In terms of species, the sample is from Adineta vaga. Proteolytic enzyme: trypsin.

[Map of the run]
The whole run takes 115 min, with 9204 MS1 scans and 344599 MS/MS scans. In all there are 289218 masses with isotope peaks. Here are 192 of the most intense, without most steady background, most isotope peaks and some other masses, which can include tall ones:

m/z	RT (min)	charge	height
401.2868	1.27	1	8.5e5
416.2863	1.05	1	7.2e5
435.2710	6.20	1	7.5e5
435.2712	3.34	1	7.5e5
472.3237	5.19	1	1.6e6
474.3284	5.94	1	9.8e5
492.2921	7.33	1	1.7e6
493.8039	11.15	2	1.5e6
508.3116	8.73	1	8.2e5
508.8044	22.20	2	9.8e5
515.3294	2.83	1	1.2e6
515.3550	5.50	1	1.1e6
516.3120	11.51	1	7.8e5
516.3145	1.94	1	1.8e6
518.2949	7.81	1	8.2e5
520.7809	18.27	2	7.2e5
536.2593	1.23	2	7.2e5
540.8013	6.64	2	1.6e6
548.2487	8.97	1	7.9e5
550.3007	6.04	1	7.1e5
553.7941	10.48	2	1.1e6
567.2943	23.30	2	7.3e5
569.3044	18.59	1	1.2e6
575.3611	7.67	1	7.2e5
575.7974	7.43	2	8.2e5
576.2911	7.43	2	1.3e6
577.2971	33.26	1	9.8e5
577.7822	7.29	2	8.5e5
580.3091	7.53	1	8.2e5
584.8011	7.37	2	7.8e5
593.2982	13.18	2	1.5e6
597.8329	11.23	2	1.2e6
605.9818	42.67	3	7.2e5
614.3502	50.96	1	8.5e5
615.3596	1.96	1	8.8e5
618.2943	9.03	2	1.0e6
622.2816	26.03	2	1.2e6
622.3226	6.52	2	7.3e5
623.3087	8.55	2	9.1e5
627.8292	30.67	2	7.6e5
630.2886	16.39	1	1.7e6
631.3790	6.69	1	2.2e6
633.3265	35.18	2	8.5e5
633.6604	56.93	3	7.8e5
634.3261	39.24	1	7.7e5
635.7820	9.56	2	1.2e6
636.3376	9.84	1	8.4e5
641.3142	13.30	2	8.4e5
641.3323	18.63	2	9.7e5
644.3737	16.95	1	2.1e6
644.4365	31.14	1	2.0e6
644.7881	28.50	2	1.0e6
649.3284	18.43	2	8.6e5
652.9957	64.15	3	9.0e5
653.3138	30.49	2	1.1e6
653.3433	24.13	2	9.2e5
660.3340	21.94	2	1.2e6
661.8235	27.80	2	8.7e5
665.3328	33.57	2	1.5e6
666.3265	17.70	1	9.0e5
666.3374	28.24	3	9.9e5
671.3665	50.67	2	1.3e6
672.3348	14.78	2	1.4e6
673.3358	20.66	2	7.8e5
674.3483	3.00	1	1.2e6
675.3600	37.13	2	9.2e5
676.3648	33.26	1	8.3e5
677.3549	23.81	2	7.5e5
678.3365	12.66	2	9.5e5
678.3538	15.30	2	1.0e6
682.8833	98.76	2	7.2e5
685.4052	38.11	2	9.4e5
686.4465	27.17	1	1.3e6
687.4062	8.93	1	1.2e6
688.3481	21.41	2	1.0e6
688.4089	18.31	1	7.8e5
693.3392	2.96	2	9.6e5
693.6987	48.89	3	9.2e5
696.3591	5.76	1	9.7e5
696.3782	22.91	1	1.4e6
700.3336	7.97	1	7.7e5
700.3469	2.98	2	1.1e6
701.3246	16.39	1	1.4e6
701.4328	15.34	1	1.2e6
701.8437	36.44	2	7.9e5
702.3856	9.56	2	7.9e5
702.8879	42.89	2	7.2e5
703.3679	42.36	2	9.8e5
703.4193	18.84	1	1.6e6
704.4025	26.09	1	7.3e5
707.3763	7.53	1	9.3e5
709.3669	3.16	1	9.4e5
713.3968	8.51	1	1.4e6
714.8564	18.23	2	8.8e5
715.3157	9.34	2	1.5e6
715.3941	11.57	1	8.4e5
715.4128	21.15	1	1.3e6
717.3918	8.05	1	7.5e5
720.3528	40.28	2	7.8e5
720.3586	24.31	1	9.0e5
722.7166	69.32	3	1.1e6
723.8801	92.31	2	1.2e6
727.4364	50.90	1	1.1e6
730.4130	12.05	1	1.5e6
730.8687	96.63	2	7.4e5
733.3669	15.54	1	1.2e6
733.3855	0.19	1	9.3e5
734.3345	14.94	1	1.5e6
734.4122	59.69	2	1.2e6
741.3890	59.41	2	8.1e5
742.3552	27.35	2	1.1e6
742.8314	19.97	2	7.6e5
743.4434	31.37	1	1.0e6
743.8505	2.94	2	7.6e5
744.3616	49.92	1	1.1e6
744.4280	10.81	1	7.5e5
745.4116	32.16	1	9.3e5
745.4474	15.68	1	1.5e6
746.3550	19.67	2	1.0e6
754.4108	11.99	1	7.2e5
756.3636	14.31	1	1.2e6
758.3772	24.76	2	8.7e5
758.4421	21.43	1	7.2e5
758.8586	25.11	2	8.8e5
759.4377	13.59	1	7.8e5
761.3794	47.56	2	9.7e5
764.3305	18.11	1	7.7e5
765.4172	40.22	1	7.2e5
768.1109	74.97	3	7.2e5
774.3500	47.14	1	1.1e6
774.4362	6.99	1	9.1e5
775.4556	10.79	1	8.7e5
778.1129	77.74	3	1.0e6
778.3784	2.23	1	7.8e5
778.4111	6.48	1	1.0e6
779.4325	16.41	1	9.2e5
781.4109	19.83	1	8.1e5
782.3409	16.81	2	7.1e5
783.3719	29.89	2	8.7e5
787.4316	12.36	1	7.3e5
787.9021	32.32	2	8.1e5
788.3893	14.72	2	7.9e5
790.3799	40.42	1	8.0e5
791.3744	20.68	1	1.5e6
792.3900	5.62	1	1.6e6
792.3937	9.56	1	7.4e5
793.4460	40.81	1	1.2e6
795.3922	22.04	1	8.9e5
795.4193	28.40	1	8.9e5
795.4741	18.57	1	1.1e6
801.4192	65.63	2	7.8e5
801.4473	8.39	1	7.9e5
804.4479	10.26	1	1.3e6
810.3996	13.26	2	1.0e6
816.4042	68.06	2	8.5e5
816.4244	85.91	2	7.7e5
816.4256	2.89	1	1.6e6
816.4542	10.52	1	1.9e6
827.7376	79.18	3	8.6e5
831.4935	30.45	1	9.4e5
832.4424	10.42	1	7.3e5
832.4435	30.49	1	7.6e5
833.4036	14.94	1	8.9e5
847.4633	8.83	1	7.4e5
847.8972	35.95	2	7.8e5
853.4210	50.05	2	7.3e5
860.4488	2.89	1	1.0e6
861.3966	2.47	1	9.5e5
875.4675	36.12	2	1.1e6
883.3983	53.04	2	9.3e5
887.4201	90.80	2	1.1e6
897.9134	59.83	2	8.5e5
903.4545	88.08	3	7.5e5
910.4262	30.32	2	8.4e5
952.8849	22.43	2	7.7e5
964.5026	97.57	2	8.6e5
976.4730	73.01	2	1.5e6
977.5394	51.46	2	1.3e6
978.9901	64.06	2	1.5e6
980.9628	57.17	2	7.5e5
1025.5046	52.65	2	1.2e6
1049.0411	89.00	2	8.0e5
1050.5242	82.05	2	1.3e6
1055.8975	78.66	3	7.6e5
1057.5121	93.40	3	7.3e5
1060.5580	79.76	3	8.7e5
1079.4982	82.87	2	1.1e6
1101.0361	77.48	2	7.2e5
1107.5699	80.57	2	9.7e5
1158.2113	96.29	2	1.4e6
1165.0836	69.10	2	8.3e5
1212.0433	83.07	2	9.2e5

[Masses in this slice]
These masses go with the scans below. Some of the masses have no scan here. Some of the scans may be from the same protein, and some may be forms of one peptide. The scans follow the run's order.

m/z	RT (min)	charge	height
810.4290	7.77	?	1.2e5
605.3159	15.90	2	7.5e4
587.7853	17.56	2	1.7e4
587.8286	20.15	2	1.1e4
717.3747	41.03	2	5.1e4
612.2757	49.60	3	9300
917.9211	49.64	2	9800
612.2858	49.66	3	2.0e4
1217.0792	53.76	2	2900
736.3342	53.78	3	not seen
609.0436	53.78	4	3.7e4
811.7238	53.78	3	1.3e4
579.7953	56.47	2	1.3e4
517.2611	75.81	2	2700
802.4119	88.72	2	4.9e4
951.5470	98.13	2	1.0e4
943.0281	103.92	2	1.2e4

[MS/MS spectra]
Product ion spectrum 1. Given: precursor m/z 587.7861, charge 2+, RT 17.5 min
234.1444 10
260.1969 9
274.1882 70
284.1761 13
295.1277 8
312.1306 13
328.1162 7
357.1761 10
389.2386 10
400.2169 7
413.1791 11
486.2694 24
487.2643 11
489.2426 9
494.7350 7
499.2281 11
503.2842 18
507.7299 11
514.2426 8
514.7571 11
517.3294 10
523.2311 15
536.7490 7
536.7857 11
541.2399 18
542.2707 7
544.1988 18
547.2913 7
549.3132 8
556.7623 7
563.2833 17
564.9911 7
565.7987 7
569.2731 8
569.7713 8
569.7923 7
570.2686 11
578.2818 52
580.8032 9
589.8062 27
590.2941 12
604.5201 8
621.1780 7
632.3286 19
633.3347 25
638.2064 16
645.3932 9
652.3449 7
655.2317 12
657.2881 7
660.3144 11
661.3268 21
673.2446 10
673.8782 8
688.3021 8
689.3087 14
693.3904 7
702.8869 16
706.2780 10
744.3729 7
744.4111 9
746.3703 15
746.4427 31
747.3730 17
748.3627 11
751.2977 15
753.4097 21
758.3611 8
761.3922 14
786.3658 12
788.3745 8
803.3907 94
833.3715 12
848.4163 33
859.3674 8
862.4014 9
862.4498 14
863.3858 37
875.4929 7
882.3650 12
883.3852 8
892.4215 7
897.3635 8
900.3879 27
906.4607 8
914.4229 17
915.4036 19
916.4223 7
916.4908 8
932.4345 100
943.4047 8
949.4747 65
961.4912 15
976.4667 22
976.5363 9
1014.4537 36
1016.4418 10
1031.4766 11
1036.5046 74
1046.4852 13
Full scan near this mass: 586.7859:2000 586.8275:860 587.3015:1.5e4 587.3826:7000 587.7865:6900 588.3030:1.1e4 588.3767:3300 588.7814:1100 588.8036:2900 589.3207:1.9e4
Fragment matches:
260.1969 → y2 +IK
389.2386 → y3 +E
503.2842 → y4 +N
632.3286 → y5 +E
746.3703 → y6 +N
803.3907 → y7 +G
932.4345 → y8 +E
786.3658 → y7-17
914.4229 → y8-18
915.4036 → y8-17
897.3635 → b8-18
357.1761 → NEI internal
Putative IDs:
* ELEGNENEIK (firm)
From: SCD domain-containing protein (EDS130_LOCUS31513, A0A815EZ91, Adineta ricciae)

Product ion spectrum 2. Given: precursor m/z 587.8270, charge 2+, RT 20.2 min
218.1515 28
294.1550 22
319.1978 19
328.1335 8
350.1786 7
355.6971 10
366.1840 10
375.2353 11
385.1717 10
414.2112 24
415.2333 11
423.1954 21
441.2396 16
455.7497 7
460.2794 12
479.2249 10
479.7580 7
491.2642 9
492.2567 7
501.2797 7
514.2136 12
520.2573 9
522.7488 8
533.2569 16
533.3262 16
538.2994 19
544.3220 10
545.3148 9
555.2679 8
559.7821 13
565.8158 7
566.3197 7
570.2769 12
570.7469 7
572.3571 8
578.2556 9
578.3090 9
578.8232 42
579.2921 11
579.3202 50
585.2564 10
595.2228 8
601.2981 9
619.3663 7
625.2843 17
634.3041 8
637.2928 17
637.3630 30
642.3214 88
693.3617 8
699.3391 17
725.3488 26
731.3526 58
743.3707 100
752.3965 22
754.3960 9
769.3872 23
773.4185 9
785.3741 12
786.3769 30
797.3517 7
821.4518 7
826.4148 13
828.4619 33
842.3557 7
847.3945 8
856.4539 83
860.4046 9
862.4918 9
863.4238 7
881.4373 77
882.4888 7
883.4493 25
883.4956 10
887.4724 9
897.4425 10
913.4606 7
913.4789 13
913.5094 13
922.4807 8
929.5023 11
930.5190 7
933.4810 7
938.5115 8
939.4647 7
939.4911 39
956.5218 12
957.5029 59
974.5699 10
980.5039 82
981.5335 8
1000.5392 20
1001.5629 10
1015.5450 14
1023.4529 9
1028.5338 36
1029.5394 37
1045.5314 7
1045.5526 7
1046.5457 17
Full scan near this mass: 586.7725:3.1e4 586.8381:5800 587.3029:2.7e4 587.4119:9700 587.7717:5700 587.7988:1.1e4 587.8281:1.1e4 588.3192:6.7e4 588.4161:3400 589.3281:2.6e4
Fragment matches:
218.1515 → y2 +AK
319.1978 → y3 +T
533.3262 → y5 +TL
414.2112 → b4
642.3214 → b6 +LD
743.3707 → b7 +T
856.4539 → b8 +L
957.5029 → b9 +T
1028.5338 → b10 +A
1015.5450 → y9-17
939.4911 → b9-18
828.4619 → a8
929.5023 → a9
1000.5392 → a10
578.8232 → p-18(2+)
579.3202 → p-18(2+) M+1
1029.5394 → b10 M+1
Putative IDs:
* AADRLDTLTAK (good)
From: SCD domain-containing protein (EDS130_LOCUS31513, A0A815EZ91, Adineta ricciae)

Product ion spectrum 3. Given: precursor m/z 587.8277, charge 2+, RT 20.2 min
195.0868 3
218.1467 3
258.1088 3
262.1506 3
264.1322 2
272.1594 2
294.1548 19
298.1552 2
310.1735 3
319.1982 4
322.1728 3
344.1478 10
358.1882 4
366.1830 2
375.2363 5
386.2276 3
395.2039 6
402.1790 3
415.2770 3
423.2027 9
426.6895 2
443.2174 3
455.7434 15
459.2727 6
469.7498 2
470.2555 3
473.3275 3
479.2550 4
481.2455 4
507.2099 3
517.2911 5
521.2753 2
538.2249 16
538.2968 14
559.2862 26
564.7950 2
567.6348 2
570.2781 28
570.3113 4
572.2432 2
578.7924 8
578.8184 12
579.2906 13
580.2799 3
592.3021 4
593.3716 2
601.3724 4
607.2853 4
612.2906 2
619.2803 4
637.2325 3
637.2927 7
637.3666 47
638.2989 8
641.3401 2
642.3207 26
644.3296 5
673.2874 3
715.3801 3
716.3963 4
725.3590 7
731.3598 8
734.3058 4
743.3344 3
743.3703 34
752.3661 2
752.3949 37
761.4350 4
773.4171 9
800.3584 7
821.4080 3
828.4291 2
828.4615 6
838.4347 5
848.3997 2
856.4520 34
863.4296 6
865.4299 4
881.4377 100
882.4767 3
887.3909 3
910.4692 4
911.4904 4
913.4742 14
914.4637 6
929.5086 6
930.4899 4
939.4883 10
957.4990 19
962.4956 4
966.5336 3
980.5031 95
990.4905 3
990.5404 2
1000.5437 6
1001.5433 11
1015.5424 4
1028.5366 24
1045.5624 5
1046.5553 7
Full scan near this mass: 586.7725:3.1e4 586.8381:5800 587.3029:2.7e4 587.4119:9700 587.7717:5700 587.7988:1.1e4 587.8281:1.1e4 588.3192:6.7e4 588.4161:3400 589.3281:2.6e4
Same precursor as scan 2 and at about the same time. Shared peaks include scan 2's b6, b7, b8, b9, b10, y2 and y3.
Fragment matches:
218.1467 → y2 +AK
319.1982 → y3 +T
761.4350 → y7
459.2727 → y8(2+) +R
258.1088 → b3 +AAD
642.3207 → b6 +RLD
743.3703 → b7 +T
856.4520 → b8 +L
957.4990 → b9 +T
479.2550 → b9(2+)
1028.5366 → b10 +A
1015.5424 → y9-17
725.3590 → b7-18
838.4347 → b8-18
939.4883 → b9-18
470.2555 → b9-18(2+)
828.4615 → a8
929.5086 → a9
1000.5437 → a10
578.8184 → p-18(2+)
Putative IDs:
* AADRLDTLTAK (good)
From: SCD domain-containing protein (EDS130_LOCUS31513, A0A815EZ91, Adineta ricciae)
Probable second peptide in the scan: TYHGDEALLR/2 at m/z 587.80, with b3 402.1790, y6 716.3963, y7 773.4171, b8 887.3909, y8 910.4692

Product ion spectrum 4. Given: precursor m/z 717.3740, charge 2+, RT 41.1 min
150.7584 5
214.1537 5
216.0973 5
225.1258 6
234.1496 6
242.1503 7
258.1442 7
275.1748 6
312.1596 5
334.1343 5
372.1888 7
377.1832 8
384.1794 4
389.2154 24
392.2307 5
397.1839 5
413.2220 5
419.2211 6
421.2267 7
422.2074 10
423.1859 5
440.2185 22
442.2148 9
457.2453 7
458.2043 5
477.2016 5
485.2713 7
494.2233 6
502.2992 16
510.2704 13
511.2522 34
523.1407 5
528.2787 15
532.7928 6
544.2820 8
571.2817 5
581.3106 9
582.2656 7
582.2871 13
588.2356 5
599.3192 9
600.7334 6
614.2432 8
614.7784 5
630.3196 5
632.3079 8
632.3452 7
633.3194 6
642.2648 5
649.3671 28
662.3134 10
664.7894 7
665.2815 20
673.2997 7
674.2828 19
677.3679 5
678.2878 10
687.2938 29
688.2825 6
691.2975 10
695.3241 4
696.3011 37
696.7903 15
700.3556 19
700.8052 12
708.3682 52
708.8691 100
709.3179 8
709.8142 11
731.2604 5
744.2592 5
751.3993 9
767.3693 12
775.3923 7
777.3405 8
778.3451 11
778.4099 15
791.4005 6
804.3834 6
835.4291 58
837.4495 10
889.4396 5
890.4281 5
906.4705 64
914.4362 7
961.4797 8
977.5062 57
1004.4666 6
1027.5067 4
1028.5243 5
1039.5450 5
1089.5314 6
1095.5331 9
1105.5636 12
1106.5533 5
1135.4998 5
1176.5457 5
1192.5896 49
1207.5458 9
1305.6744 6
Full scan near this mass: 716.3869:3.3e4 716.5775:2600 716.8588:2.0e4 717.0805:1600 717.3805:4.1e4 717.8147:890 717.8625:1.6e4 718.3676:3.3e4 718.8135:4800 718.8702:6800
Fragment matches:
275.1748 → y2 +QK
389.2154 → y3 +N
502.2992 → y4 +L
649.3671 → y5 +F
778.4099 → y6 +E
835.4291 → y7 +G
906.4705 → y8 +A
977.5062 → y9 +A
1105.5636 → y10 +Q
1192.5896 → y11 +S
1305.6744 → y12 +I
242.1503 → b2 +QI
457.2453 → b4 +SQ
528.2787 → b5 +A
599.3192 → b6 +A
258.1442 → y2-17
372.1888 → y3-17
485.2713 → y4-17
632.3452 → y5-17
889.4396 → y8-17
544.2820 → y10-18(2+)
225.1258 → b2-17
312.1596 → b3-17
440.2185 → b4-17
510.2704 → b5-18
511.2522 → b5-17
581.3106 → b6-18
582.2871 → b6-17
767.3693 → b8-18
914.4362 → b9-18
214.1537 → a2
708.3682 → p-18(2+)
216.0973 → SQ internal
Putative IDs:
* QISQAAGEFLNQK (firm)
From: SCD domain-containing protein (EDS130_LOCUS31513, A0A815EZ91, Adineta ricciae)

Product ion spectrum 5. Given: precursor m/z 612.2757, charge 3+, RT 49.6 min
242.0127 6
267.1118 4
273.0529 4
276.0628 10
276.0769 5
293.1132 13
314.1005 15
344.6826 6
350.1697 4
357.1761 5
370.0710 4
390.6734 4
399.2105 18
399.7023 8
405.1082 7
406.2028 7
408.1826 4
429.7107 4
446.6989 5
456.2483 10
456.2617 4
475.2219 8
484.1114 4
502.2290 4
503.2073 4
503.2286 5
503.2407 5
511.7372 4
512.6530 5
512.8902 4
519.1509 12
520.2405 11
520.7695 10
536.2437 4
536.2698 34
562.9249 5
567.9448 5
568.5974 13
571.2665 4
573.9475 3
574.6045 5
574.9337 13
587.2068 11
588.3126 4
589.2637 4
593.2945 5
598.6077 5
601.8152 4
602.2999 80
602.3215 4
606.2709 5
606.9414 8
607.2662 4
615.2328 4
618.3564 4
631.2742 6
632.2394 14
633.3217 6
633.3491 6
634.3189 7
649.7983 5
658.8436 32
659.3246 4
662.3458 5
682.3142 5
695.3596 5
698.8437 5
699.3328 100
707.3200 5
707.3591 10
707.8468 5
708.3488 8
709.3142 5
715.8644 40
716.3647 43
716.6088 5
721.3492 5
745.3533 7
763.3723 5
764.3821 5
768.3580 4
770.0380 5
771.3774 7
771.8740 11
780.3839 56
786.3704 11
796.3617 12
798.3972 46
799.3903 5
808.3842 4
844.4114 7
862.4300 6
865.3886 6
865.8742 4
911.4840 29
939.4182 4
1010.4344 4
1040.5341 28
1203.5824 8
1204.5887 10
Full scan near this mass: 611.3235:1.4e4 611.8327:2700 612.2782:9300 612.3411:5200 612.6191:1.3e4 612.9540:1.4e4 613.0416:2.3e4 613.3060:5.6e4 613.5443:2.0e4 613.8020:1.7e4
Fragment matches:
399.2105 → y3 +SHR
536.2698 → y4 +H
699.3328 → y5 +Y
350.1697 → y5(2+)
798.3972 → y6 +V
399.7023 → y6(2+)
911.4840 → y7 +L
456.2483 → y7(2+)
1040.5341 → y8 +E
520.7695 → y8(2+)
1203.5824 → y9 +Y
602.2999 → y9(2+)
658.8436 → y10(2+) +I
715.8644 → y11(2+) +N
780.3839 → y12(2+) +E
276.0628 → b2 +DC[+57.0215]
405.1082 → b3 +E
519.1509 → b4 +N
632.2394 → b5 +I
682.3142 → y5-17
593.2945 → y9-18(2+)
707.3591 → y11-17(2+)
771.3774 → y12-18(2+)
771.8740 → y12-17(2+)
606.2709 → p-18(3+)
293.1132 → YE internal
357.1761 → ENI internal
520.2405 → ENIY internal
716.3647 → y11(2+) M+1
1204.5887 → y9 M+1
Putative IDs:
* DC[+57.0215]ENIYELVYHSHR (firm)
From: SCD domain-containing protein (EDS130_LOCUS31513, A0A815EZ91, Adineta ricciae)

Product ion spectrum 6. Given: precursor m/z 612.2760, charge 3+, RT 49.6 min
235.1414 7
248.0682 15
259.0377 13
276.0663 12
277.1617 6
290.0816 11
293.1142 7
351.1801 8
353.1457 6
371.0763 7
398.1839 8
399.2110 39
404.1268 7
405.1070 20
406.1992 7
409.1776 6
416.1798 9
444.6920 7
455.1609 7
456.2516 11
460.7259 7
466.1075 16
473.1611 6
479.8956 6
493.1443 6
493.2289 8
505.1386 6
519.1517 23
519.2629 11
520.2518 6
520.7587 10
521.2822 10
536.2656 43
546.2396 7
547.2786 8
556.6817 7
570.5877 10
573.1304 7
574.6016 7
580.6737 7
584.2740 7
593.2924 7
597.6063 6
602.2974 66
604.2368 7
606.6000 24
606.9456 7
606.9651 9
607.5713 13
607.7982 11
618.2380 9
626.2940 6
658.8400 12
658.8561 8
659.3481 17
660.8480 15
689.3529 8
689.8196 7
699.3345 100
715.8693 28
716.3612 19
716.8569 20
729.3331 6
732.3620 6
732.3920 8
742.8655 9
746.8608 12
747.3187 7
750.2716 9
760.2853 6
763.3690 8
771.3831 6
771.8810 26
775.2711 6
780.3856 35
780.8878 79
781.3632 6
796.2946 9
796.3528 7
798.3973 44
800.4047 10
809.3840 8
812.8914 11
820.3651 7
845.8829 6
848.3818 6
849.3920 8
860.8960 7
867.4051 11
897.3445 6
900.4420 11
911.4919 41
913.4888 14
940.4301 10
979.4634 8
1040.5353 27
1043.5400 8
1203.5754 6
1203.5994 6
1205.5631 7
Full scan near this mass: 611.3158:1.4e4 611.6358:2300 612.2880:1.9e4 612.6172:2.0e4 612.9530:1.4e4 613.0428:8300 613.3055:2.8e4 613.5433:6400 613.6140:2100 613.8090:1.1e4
The same precursor as scan 5 and at about the same time. Recurring here: that scan's y7(2+), y8, y8(2+), y9, y9(2+), y10(2+), y11(2+) and y12(2+).
Fragment matches:
399.2110 → y3 +SHR
536.2656 → y4 +H
699.3345 → y5 +Y
798.3973 → y6 +V
911.4919 → y7 +L
456.2516 → y7(2+)
1040.5353 → y8 +E
520.7587 → y8(2+)
1203.5994 → y9 +Y
602.2974 → y9(2+)
658.8400 → y10(2+) +I
715.8693 → y11(2+) +N
780.3856 → y12(2+) +E
276.0663 → b2 +DC[+57.0215]
405.1070 → b3 +E
519.1517 → b4 +N
781.3632 → y6-17
593.2924 → y9-18(2+)
771.3831 → y12-18(2+)
771.8810 → y12-17(2+)
248.0682 → a2
606.6000 → p-17(3+)
290.0816 → C[+57.0215]E internal
293.1142 → YE internal
404.1268 → C[+57.0215]EN internal
406.1992 → IYE internal
Putative IDs:
* DC[+57.0215]ENIYELVYHSHR (firm)
From: SCD domain-containing protein (EDS130_LOCUS31513, A0A815EZ91, Adineta ricciae)

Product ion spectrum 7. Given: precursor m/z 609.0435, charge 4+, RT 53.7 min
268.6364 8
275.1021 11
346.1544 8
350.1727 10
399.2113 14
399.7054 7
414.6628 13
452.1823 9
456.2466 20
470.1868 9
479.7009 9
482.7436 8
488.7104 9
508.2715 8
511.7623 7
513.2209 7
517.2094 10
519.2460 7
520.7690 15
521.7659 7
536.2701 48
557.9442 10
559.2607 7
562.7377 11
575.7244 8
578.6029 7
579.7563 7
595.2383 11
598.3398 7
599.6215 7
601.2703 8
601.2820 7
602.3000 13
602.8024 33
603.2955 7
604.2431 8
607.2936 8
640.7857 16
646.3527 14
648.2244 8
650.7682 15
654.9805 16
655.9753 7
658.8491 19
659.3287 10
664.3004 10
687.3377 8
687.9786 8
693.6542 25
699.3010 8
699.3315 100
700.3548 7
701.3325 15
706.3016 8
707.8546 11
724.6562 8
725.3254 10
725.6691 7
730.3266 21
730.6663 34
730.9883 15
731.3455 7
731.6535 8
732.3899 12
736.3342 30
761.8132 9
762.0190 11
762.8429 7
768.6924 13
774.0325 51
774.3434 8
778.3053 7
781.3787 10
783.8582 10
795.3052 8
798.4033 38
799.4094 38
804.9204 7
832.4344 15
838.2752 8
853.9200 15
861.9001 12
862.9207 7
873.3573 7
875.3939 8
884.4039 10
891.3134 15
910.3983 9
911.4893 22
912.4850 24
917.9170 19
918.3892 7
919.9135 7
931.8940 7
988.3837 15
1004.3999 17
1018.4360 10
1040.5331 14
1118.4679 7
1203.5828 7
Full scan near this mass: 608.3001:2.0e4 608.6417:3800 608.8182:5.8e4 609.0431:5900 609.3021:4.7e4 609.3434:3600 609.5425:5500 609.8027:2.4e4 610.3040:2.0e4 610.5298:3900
Compared with scan 6, this peptide measures about 598.34 Da heavier. Recurring here: that scan's y6, y7, y7(2+), y8, y8(2+), y9, y9(2+) and y10(2+).
Fragment matches:
399.2113 → y3 +SHR
536.2701 → y4 +H
268.6364 → y4(2+)
699.3315 → y5 +Y
350.1727 → y5(2+)
798.4033 → y6 +V
399.7054 → y6(2+)
911.4893 → y7 +L
456.2466 → y7(2+)
1040.5331 → y8 +E
520.7690 → y8(2+)
1203.5828 → y9 +Y
602.3000 → y9(2+)
658.8491 → y10(2+) +I
917.9170 → y14(2+)
654.9805 → y15(3+) +K
736.3342 → y17(3+) +ED
774.0325 → y18(3+) +L
519.2460 → y4-17
781.3787 → y6-17
511.7623 → y8-18(2+)
517.2094 → C[+57.0215]ENI internal
799.4094 → y6 M+1
912.4850 → y7 M+1
Putative IDs:
* ILEDKDC[+57.0215]ENIYELVYHSHR (firm)
From: SCD domain-containing protein (EDS130_LOCUS31513, A0A815EZ91, Adineta ricciae)

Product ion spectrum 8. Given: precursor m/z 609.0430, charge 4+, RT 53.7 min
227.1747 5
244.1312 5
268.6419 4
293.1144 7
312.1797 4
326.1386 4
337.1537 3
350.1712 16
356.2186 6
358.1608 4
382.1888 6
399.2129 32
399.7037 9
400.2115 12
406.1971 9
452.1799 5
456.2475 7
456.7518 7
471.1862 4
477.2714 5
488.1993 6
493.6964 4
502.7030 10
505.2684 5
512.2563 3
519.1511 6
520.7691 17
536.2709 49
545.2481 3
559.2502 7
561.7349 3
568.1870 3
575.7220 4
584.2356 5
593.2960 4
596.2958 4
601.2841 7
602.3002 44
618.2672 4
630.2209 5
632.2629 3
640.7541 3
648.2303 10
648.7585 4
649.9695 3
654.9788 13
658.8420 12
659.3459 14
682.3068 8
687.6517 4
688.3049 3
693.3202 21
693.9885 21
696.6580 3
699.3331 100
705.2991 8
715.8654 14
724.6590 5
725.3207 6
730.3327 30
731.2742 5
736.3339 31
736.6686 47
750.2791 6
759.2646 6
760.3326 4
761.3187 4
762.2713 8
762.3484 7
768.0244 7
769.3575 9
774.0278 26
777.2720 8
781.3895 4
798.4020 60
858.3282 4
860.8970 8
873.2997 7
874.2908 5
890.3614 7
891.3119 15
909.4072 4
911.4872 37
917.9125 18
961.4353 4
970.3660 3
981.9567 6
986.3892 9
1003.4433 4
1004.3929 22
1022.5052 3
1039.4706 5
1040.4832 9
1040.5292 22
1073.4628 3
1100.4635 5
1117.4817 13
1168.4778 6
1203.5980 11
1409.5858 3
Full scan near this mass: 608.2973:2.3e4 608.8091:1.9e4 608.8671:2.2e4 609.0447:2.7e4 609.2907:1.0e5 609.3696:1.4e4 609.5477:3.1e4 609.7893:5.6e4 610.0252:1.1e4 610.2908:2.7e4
Same precursor as scan 7 and at about the same time. Shared peaks include that scan's y8(2+), y9, y9(2+), y10(2+), y14(2+), y15(3+), y17(3+) and y18(3+).
Fragment matches:
312.1797 → y2 +HR
399.2129 → y3 +S
536.2709 → y4 +H
268.6419 → y4(2+)
699.3331 → y5 +Y
350.1712 → y5(2+)
798.4020 → y6 +V
399.7037 → y6(2+)
911.4872 → y7 +L
456.2475 → y7(2+)
1040.5292 → y8 +E
520.7691 → y8(2+)
1203.5980 → y9 +Y
602.3002 → y9(2+)
658.8420 → y10(2+) +I
715.8654 → y11(2+) +N
917.9125 → y14(2+) +DC[+57.0215]E
981.9567 → y15(2+) +K
654.9788 → y15(3+)
1039.4706 → y16(2+) +D
693.3202 → y16(3+)
736.3339 → y17(3+) +E
774.0278 → y18(3+) +L
227.1747 → b2 +IL
356.2186 → b3 +E
1003.4433 → b8
1117.4817 → b9 +N
559.2502 → b9(2+)
382.1888 → y3-17
682.3068 → y5-17
512.2563 → y8-17(2+)
593.2960 → y9-18(2+)
909.4072 → y14-17(2+)
1100.4635 → b9-17
244.1312 → DK internal
293.1144 → YE internal
358.1608 → LED internal
406.1971 → IYE internal
488.1993 → EDKD internal
505.2684 → YELV internal
519.1511 → DC[+57.0215]EN internal
456.7518 → y7(2+) M+1
659.3459 → y10(2+) M+1
736.6686 → y17(3+) M+1
Putative IDs:
* ILEDKDC[+57.0215]ENIYELVYHSHR (firm)
From: SCD domain-containing protein (EDS130_LOCUS31513, A0A815EZ91, Adineta ricciae)

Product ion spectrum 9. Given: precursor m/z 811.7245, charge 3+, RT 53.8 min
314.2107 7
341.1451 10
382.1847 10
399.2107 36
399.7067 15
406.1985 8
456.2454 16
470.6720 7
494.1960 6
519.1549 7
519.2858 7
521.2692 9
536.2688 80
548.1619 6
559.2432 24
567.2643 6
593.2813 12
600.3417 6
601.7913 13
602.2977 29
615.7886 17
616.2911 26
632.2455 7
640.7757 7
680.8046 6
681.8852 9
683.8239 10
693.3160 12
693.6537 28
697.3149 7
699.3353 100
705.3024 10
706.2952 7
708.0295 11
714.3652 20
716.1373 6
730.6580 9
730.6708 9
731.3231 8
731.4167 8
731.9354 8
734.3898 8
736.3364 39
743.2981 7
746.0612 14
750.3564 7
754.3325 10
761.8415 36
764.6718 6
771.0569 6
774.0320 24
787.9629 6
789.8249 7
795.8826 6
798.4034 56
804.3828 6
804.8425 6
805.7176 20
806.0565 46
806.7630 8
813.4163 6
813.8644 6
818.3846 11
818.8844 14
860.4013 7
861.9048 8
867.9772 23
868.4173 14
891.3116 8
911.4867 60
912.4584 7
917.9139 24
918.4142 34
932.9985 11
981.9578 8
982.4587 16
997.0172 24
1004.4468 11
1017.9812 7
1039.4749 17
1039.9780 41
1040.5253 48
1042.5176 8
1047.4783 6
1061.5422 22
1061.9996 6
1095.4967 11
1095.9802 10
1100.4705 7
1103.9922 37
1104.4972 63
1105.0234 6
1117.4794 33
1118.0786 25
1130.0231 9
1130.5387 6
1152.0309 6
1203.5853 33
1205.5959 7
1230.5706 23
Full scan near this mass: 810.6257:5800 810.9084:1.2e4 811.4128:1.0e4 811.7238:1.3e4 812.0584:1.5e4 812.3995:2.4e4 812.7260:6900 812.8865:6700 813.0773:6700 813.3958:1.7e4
Same neutral mass as scan 7, in a different charge state and at about the same time. Shared peaks include scan 7's y7, y7(2+), y8, y9, y9(2+), y14(2+), y17(3+) and y18(3+).
Fragment matches:
399.2107 → y3 +SHR
536.2688 → y4 +H
699.3353 → y5 +Y
798.4034 → y6 +V
399.7067 → y6(2+)
911.4867 → y7 +L
456.2454 → y7(2+)
1040.5253 → y8 +E
1203.5853 → y9 +Y
602.2977 → y9(2+)
860.4013 → y13(2+)
917.9139 → y14(2+) +D
981.9578 → y15(2+) +K
1039.4749 → y16(2+) +D
693.3160 → y16(3+)
1103.9922 → y17(2+) +E
736.3364 → y17(3+)
774.0320 → y18(3+) +L
714.3652 → b6
1117.4794 → b9 +C[+57.0215]EN
559.2432 → b9(2+)
1230.5706 → b10 +I
615.7886 → b10(2+)
697.3149 → b11(2+) +Y
761.8415 → b12(2+) +E
818.3846 → b13(2+) +L
1017.9812 → b16(2+) +VYH
1130.0231 → b18(2+) +SH
382.1847 → y3-17
1095.4967 → y17-17(2+)
1152.0309 → y18-17(2+)
1100.4705 → b9-17
805.7176 → p-18(3+)
806.0565 → p-17(3+)
406.1985 → IYE internal
519.1549 → DC[+57.0215]EN internal
519.2858 → IYEL internal
616.2911 → b10(2+) M+1
693.6537 → y16(3+) M+1
818.8844 → b13(2+) M+1
918.4142 → y14(2+) M+1
982.4587 → y15(2+) M+1
1039.9780 → y16(2+) M+1
1104.4972 → y17(2+) M+1
Putative IDs:
* ILEDKDC[+57.0215]ENIYELVYHSHR (firm)
From: SCD domain-containing protein (EDS130_LOCUS31513, A0A815EZ91, Adineta ricciae)

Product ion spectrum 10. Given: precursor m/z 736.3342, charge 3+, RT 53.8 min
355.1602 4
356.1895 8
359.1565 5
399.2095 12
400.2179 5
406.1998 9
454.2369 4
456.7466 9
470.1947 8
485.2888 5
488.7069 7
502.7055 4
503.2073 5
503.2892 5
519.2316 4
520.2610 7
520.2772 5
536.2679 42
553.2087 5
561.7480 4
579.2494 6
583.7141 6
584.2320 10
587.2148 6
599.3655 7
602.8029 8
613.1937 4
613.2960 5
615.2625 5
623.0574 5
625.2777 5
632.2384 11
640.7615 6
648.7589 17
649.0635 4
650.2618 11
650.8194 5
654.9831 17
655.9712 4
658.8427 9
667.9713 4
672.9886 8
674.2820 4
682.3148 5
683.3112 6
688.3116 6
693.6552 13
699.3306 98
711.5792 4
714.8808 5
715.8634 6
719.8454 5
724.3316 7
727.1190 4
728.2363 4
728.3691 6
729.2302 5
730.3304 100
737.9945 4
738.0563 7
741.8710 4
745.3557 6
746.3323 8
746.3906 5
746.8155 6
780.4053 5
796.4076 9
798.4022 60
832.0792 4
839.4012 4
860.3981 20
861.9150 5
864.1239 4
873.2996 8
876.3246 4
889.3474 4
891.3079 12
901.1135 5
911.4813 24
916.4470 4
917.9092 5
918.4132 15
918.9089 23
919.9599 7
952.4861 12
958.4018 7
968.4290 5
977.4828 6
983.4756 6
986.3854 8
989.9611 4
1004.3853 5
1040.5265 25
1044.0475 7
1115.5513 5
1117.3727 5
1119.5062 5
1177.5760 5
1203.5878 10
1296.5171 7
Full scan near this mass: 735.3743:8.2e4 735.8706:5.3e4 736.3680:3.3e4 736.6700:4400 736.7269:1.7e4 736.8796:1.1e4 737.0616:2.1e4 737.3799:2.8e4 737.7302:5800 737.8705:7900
Relative to scan 8, the neutral mass is about 226.16 Da lighter. Shared peaks include that scan's y5, y6, y7, y8, y9, y10(2+), y11(2+) and y14(2+). Moved by the same mass: that scan's b9 to 891.3079 (b7 here).
Fragment matches:
399.2095 → y3 +SHR
536.2679 → y4 +H
699.3306 → y5 +Y
798.4022 → y6 +V
911.4813 → y7 +L
1040.5265 → y8 +E
1203.5878 → y9 +Y
658.8427 → y10(2+) +I
715.8634 → y11(2+) +N
860.3981 → y13(2+) +C[+57.0215]E
917.9092 → y14(2+) +D
891.3079 → b7
1004.3853 → b8 +I
502.7055 → b8(2+)
584.2320 → b9(2+) +Y
1296.5171 → b10 +E
648.7589 → b10(2+)
682.3148 → y5-17
355.1602 → b3-18
470.1947 → b4-18
873.2996 → b7-18
986.3854 → b8-18
730.3304 → p-18(3+)
359.1565 → DKD internal
406.1998 → IYE internal
503.2073 → b8(2+) M+1
Putative IDs:
* EDKDC[+57.0215]ENIYELVYHSHR (firm)
From: SCD domain-containing protein (EDS130_LOCUS31513, A0A815EZ91, Adineta ricciae)

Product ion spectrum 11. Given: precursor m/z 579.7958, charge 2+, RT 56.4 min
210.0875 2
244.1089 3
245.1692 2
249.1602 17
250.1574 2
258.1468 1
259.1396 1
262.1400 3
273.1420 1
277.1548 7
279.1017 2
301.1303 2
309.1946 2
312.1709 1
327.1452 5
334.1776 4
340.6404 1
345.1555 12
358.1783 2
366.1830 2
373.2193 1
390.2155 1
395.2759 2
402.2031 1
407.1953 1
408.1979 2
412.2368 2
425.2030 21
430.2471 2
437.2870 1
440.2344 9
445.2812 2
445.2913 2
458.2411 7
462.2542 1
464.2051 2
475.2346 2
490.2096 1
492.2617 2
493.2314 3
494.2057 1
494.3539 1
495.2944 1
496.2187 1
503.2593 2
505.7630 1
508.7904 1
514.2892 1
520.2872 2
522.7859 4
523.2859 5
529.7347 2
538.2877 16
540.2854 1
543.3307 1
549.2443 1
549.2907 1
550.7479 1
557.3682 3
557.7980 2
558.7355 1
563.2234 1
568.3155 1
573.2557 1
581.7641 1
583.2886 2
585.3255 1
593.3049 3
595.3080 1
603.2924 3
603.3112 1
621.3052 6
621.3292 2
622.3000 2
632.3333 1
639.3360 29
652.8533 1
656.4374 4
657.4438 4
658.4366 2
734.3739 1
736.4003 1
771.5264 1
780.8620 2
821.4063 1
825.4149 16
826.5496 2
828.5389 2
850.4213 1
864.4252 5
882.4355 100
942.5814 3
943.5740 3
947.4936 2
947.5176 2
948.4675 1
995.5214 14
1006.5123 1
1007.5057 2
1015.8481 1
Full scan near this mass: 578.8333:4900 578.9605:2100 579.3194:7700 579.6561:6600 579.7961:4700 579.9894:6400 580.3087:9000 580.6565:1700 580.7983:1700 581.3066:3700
Fragment matches:
262.1400 → y2 +DK
425.2030 → y3 +Y
538.2877 → y4 +L
639.3360 → y5 +T
825.4149 → y6 +W
882.4355 → y7 +G
995.5214 → y8 +I
277.1548 → b2 +YI
334.1776 → b3 +G
621.3052 → b5 +WT
407.1953 → y3-18
621.3292 → y5-18
864.4252 → y7-18
603.2924 → b5-18
249.1602 → a2
593.3049 → a5
244.1089 → GW internal
327.1452 → GWT-18 internal
345.1555 → GWT internal
458.2411 → IGWT internal
493.2314 → TLYD internal
Putative IDs:
* YIGWTLYDK (firm)
From: SCD domain-containing protein (EDS130_LOCUS31513, A0A815EZ91, Adineta ricciae)

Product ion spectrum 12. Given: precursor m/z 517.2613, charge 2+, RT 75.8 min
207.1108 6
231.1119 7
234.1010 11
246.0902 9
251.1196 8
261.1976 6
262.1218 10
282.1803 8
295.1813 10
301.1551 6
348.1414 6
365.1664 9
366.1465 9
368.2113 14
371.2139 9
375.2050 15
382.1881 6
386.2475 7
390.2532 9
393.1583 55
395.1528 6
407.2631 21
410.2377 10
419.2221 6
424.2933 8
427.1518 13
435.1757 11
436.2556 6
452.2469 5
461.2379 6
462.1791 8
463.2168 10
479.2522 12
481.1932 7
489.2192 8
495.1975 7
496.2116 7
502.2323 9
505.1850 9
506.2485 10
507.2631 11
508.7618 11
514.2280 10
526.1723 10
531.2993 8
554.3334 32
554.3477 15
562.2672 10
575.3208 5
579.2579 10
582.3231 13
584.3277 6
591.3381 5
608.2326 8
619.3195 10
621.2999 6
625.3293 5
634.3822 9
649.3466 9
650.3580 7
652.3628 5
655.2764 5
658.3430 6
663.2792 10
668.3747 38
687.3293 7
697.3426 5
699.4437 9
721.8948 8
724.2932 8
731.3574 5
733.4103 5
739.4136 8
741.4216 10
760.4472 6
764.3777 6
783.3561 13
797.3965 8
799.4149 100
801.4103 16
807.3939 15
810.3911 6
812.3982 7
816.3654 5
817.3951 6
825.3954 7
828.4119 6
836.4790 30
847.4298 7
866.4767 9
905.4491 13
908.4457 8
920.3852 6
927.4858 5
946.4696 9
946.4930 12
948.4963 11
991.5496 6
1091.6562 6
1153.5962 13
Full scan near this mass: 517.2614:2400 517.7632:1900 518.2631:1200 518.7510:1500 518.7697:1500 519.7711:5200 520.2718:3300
Fragment matches:
407.2631 → y3 +IFK
554.3334 → y4 +F
668.3747 → y5 +N
799.4149 → y6 +M
946.4930 → y7 +F
366.1465 → b3 +SFM
348.1414 → b3-18
462.1791 → b4-18
207.1108 → a2
393.1583 → FMN internal
Putative IDs:
* SFMNFIFK (good)
From: SCD domain-containing protein (EDS130_LOCUS31513, A0A815EZ91, Adineta ricciae)

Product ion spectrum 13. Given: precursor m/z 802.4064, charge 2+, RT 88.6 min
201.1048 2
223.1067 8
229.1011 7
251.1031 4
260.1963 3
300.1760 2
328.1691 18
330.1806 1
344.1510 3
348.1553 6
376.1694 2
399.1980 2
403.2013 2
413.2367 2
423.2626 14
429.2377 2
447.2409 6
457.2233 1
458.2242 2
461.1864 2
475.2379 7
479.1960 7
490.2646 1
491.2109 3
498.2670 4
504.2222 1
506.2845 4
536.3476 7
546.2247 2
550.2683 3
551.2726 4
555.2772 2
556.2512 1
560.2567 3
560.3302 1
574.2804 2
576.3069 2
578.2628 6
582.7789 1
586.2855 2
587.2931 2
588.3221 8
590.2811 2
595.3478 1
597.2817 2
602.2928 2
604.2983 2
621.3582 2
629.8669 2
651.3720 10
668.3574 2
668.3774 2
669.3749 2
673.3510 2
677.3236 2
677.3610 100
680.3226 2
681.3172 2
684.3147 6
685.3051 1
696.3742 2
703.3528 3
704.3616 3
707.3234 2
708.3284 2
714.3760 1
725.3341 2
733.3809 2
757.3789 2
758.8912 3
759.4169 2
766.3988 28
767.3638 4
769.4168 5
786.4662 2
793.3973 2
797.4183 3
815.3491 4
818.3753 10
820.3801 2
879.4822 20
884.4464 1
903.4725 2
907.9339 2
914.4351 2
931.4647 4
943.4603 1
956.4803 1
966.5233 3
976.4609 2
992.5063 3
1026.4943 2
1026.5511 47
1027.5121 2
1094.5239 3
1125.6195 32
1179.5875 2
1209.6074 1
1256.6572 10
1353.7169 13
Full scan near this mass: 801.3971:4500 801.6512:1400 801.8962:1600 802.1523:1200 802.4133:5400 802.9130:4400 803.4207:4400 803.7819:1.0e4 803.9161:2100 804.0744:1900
Fragment matches:
260.1963 → y2 +LK
423.2626 → y3 +Y
536.3476 → y4 +I
651.3720 → y5 +D
766.3988 → y6 +D
879.4822 → y7 +L
1026.5511 → y8 +F
1125.6195 → y9 +V
1256.6572 → y10 +M
1353.7169 → y11 +P
677.3610 → y11(2+)
758.8912 → y12(2+) +Y
251.1031 → b2 +SY
348.1553 → b3 +P
479.1960 → b4 +M
578.2628 → b5 +V
725.3341 → b6 +F
668.3574 → y11-18(2+)
461.1864 → b4-18
560.2567 → b5-18
707.3234 → b6-18
223.1067 → a2
550.2683 → a5
793.3973 → p-18(2+)
201.1048 → PM-28 internal
229.1011 → PM internal
328.1691 → PMV internal
475.2379 → PMVF internal
491.2109 → FLDD internal
588.3221 → PMVFL internal
703.3528 → PMVFLD internal
Putative IDs:
* SYPMVFLDDIYLK (firm)
From: SCD domain-containing protein (EDS130_LOCUS31513, A0A815EZ91, Adineta ricciae)

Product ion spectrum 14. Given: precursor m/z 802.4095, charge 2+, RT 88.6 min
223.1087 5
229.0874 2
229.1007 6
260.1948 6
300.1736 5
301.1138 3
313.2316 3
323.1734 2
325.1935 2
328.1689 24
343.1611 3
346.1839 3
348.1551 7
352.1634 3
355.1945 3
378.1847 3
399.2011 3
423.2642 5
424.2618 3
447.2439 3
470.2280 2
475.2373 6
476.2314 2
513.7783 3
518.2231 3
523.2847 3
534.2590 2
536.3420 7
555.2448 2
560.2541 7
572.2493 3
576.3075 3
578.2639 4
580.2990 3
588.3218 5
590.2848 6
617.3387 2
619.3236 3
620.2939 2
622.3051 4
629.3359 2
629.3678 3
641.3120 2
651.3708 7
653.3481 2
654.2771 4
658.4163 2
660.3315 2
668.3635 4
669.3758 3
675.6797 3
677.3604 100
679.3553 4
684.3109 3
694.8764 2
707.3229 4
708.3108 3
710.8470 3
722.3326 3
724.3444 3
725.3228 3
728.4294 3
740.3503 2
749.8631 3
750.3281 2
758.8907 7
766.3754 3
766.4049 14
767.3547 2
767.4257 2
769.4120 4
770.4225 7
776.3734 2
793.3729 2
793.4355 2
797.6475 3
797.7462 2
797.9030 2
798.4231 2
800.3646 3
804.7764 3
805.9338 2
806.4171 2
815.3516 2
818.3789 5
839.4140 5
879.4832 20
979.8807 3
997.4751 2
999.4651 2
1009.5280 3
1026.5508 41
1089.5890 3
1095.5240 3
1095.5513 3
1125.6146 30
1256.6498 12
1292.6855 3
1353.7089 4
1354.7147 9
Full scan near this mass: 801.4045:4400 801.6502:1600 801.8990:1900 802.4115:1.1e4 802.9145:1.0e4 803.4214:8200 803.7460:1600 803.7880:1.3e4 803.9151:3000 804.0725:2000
Same precursor as scan 13 and at about the same time. Recurring here: that scan's y6, y7, y8, y9, y10, y11, y11(2+) and y12(2+).
Fragment matches:
260.1948 → y2 +LK
423.2642 → y3 +Y
536.3420 → y4 +I
651.3708 → y5 +D
766.4049 → y6 +D
879.4832 → y7 +L
1026.5508 → y8 +F
513.7783 → y8(2+)
1125.6146 → y9 +V
1256.6498 → y10 +M
1353.7089 → y11 +P
677.3604 → y11(2+)
758.8907 → y12(2+) +Y
348.1551 → b3 +SYP
578.2639 → b5 +MV
725.3228 → b6 +F
1009.5280 → y8-17
560.2541 → b5-18
707.3229 → b6-18
223.1087 → a2
229.1007 → PM internal
328.1689 → PMV internal
378.1847 → MVF internal
475.2373 → PMVF internal
588.3218 → PMVFL internal
Putative IDs:
* SYPMVFLDDIYLK (firm)
From: SCD domain-containing protein (EDS130_LOCUS31513, A0A815EZ91, Adineta ricciae)

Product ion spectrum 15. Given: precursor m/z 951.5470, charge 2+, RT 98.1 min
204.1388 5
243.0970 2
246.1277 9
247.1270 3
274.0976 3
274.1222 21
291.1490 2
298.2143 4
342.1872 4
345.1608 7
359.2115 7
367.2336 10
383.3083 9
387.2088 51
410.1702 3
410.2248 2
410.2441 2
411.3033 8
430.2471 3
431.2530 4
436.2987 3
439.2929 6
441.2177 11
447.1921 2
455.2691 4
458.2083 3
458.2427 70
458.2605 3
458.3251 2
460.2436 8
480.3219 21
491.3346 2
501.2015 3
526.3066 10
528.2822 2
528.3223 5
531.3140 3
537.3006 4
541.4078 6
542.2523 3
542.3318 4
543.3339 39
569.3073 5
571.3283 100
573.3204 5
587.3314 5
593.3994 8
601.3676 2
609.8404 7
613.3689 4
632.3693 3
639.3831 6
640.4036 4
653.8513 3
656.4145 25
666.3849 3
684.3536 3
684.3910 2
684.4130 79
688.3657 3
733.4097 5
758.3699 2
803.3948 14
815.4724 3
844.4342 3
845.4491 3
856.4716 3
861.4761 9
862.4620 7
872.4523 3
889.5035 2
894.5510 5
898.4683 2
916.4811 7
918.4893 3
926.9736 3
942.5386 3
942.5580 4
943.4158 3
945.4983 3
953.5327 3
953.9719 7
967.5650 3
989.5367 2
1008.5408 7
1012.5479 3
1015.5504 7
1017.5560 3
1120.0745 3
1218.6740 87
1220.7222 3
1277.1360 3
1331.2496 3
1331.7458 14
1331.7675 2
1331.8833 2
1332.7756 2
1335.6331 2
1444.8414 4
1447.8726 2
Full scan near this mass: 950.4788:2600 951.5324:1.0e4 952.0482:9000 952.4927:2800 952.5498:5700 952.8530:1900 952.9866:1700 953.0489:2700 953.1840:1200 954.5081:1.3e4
Fragment matches:
531.3140 → y5
632.3693 → y6 +T
733.4097 → y7 +T
861.4761 → y8 +Q
1008.5408 → y9 +F
1218.6740 → y11 +PL
609.8404 → y11(2+)
1331.7675 → y12 +I
666.3849 → y12(2+)
1444.8414 → y13 +L
274.1222 → b2 +C[+57.0215]L
387.2088 → b3 +L
458.2427 → b4 +A
571.3283 → b5 +L
684.4130 → b6 +I
894.5510 → b8 +PL
844.4342 → y8-17
246.1277 → a2
359.2115 → a3
430.2471 → a4
543.3339 → a5
656.4145 → a6
942.5386 → p-18(2+)
298.2143 → LLA internal
688.3657 → PLFQTT internal
1332.7756 → y12 M+1
Putative IDs:
* C[+57.0215]LLALIPLFQTTDLVGK (firm)
From: SCD domain-containing protein (EDS130_LOCUS31513, A0A815EZ91, Adineta ricciae)

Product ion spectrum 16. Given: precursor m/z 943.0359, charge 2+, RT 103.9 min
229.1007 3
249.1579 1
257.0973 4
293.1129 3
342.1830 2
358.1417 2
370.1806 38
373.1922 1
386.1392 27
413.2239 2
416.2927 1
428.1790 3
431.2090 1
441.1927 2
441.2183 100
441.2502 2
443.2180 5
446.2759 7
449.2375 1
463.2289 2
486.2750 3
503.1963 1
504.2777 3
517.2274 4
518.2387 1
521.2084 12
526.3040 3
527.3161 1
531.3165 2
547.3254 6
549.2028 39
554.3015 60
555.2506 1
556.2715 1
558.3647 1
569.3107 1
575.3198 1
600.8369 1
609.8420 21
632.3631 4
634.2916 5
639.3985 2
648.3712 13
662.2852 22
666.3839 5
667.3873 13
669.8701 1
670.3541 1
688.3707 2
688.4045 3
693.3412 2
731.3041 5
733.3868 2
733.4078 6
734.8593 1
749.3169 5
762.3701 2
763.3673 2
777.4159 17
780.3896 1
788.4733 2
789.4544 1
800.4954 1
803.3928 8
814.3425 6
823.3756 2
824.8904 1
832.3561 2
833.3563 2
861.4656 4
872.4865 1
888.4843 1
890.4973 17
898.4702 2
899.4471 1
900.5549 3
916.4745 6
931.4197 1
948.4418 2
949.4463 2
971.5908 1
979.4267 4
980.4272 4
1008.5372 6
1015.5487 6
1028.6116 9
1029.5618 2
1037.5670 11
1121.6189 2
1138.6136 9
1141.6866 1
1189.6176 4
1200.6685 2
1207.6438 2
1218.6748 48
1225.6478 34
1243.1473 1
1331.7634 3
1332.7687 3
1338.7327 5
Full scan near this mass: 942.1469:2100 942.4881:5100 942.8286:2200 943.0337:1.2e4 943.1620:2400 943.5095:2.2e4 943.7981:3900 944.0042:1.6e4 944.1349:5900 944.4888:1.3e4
Compared with scan 15, this peptide measures about 17.02 Da lighter. Recurring here: scan 15's y6, y7, y8, y9, y11, y11(2+), y12 and y12(2+). Shifted by that mass: that scan's b2 to 257.0973, b3 to 370.1806, b4 to 441.2183, b5 to 554.3015, b6 to 667.3873.
Fragment matches:
416.2927 → y4
531.3165 → y5 +D
632.3631 → y6 +T
733.4078 → y7 +T
861.4656 → y8 +Q
1008.5372 → y9 +F
1121.6189 → y10 +L
1218.6748 → y11 +P
609.8420 → y11(2+)
1331.7634 → y12 +I
666.3839 → y12(2+)
257.0973 → b2 +C[+39.9949]L
370.1806 → b3 +L
441.2183 → b4 +A
554.3015 → b5 +L
667.3873 → b6 +I
1200.6685 → y11-18
600.8369 → y11-18(2+)
229.1007 → a2
342.1830 → a3
413.2239 → a4
526.3040 → a5
486.2750 → PLFQ internal
688.3707 → PLFQTT internal
1332.7687 → y12 M+1
Putative IDs:
* C[+39.9949]LLALIPLFQTTDLVGK (fair)
From: SCD domain-containing protein (EDS130_LOCUS31513, A0A815EZ91, Adineta ricciae), if the peptide is right

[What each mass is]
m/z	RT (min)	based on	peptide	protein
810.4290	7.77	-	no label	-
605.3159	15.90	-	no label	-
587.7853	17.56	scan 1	ELEGNENEIK	SCD domain-containing protein (A0A815EZ91)
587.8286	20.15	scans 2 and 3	AADRLDTLTAK	SCD domain-containing protein (A0A815EZ91)
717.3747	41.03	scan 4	QISQAAGEFLNQK	SCD domain-containing protein (A0A815EZ91)
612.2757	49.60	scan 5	DC[+57.0215]ENIYELVYHSHR	SCD domain-containing protein (A0A815EZ91)
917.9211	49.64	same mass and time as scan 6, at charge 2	DC[+57.0215]ENIYELVYHSHR	SCD domain-containing protein (A0A815EZ91)
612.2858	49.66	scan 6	DC[+57.0215]ENIYELVYHSHR	SCD domain-containing protein (A0A815EZ91)
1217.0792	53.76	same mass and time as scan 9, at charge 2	ILEDKDC[+57.0215]ENIYELVYHSHR	SCD domain-containing protein (A0A815EZ91)
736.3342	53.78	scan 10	EDKDC[+57.0215]ENIYELVYHSHR	SCD domain-containing protein (A0A815EZ91)
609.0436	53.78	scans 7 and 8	ILEDKDC[+57.0215]ENIYELVYHSHR	SCD domain-containing protein (A0A815EZ91)
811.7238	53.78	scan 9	ILEDKDC[+57.0215]ENIYELVYHSHR	SCD domain-containing protein (A0A815EZ91)
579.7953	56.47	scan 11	YIGWTLYDK	SCD domain-containing protein (A0A815EZ91)
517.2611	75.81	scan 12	SFMNFIFK	SCD domain-containing protein (A0A815EZ91)
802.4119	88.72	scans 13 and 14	SYPMVFLDDIYLK	SCD domain-containing protein (A0A815EZ91)
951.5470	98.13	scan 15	C[+57.0215]LLALIPLFQTTDLVGK	SCD domain-containing protein (A0A815EZ91)
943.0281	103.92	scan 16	C[+39.9949]LLALIPLFQTTDLVGK (uncertain)	SCD domain-containing protein (A0A815EZ91), if the peptide is right

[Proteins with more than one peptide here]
- Scans 1, 2, 3, 4, 5, 6, 7, 8, 9, 10, 11, 12, 13, 14 and 15: 10 peptides of SCD domain-containing protein (EDS130_LOCUS31513, A0A815EZ91, Adineta ricciae). These scans cover residues 282-292, 295-312, 340-361, 369-385 and 426-457 of its 1093 residues. Scan 16 may belong here too.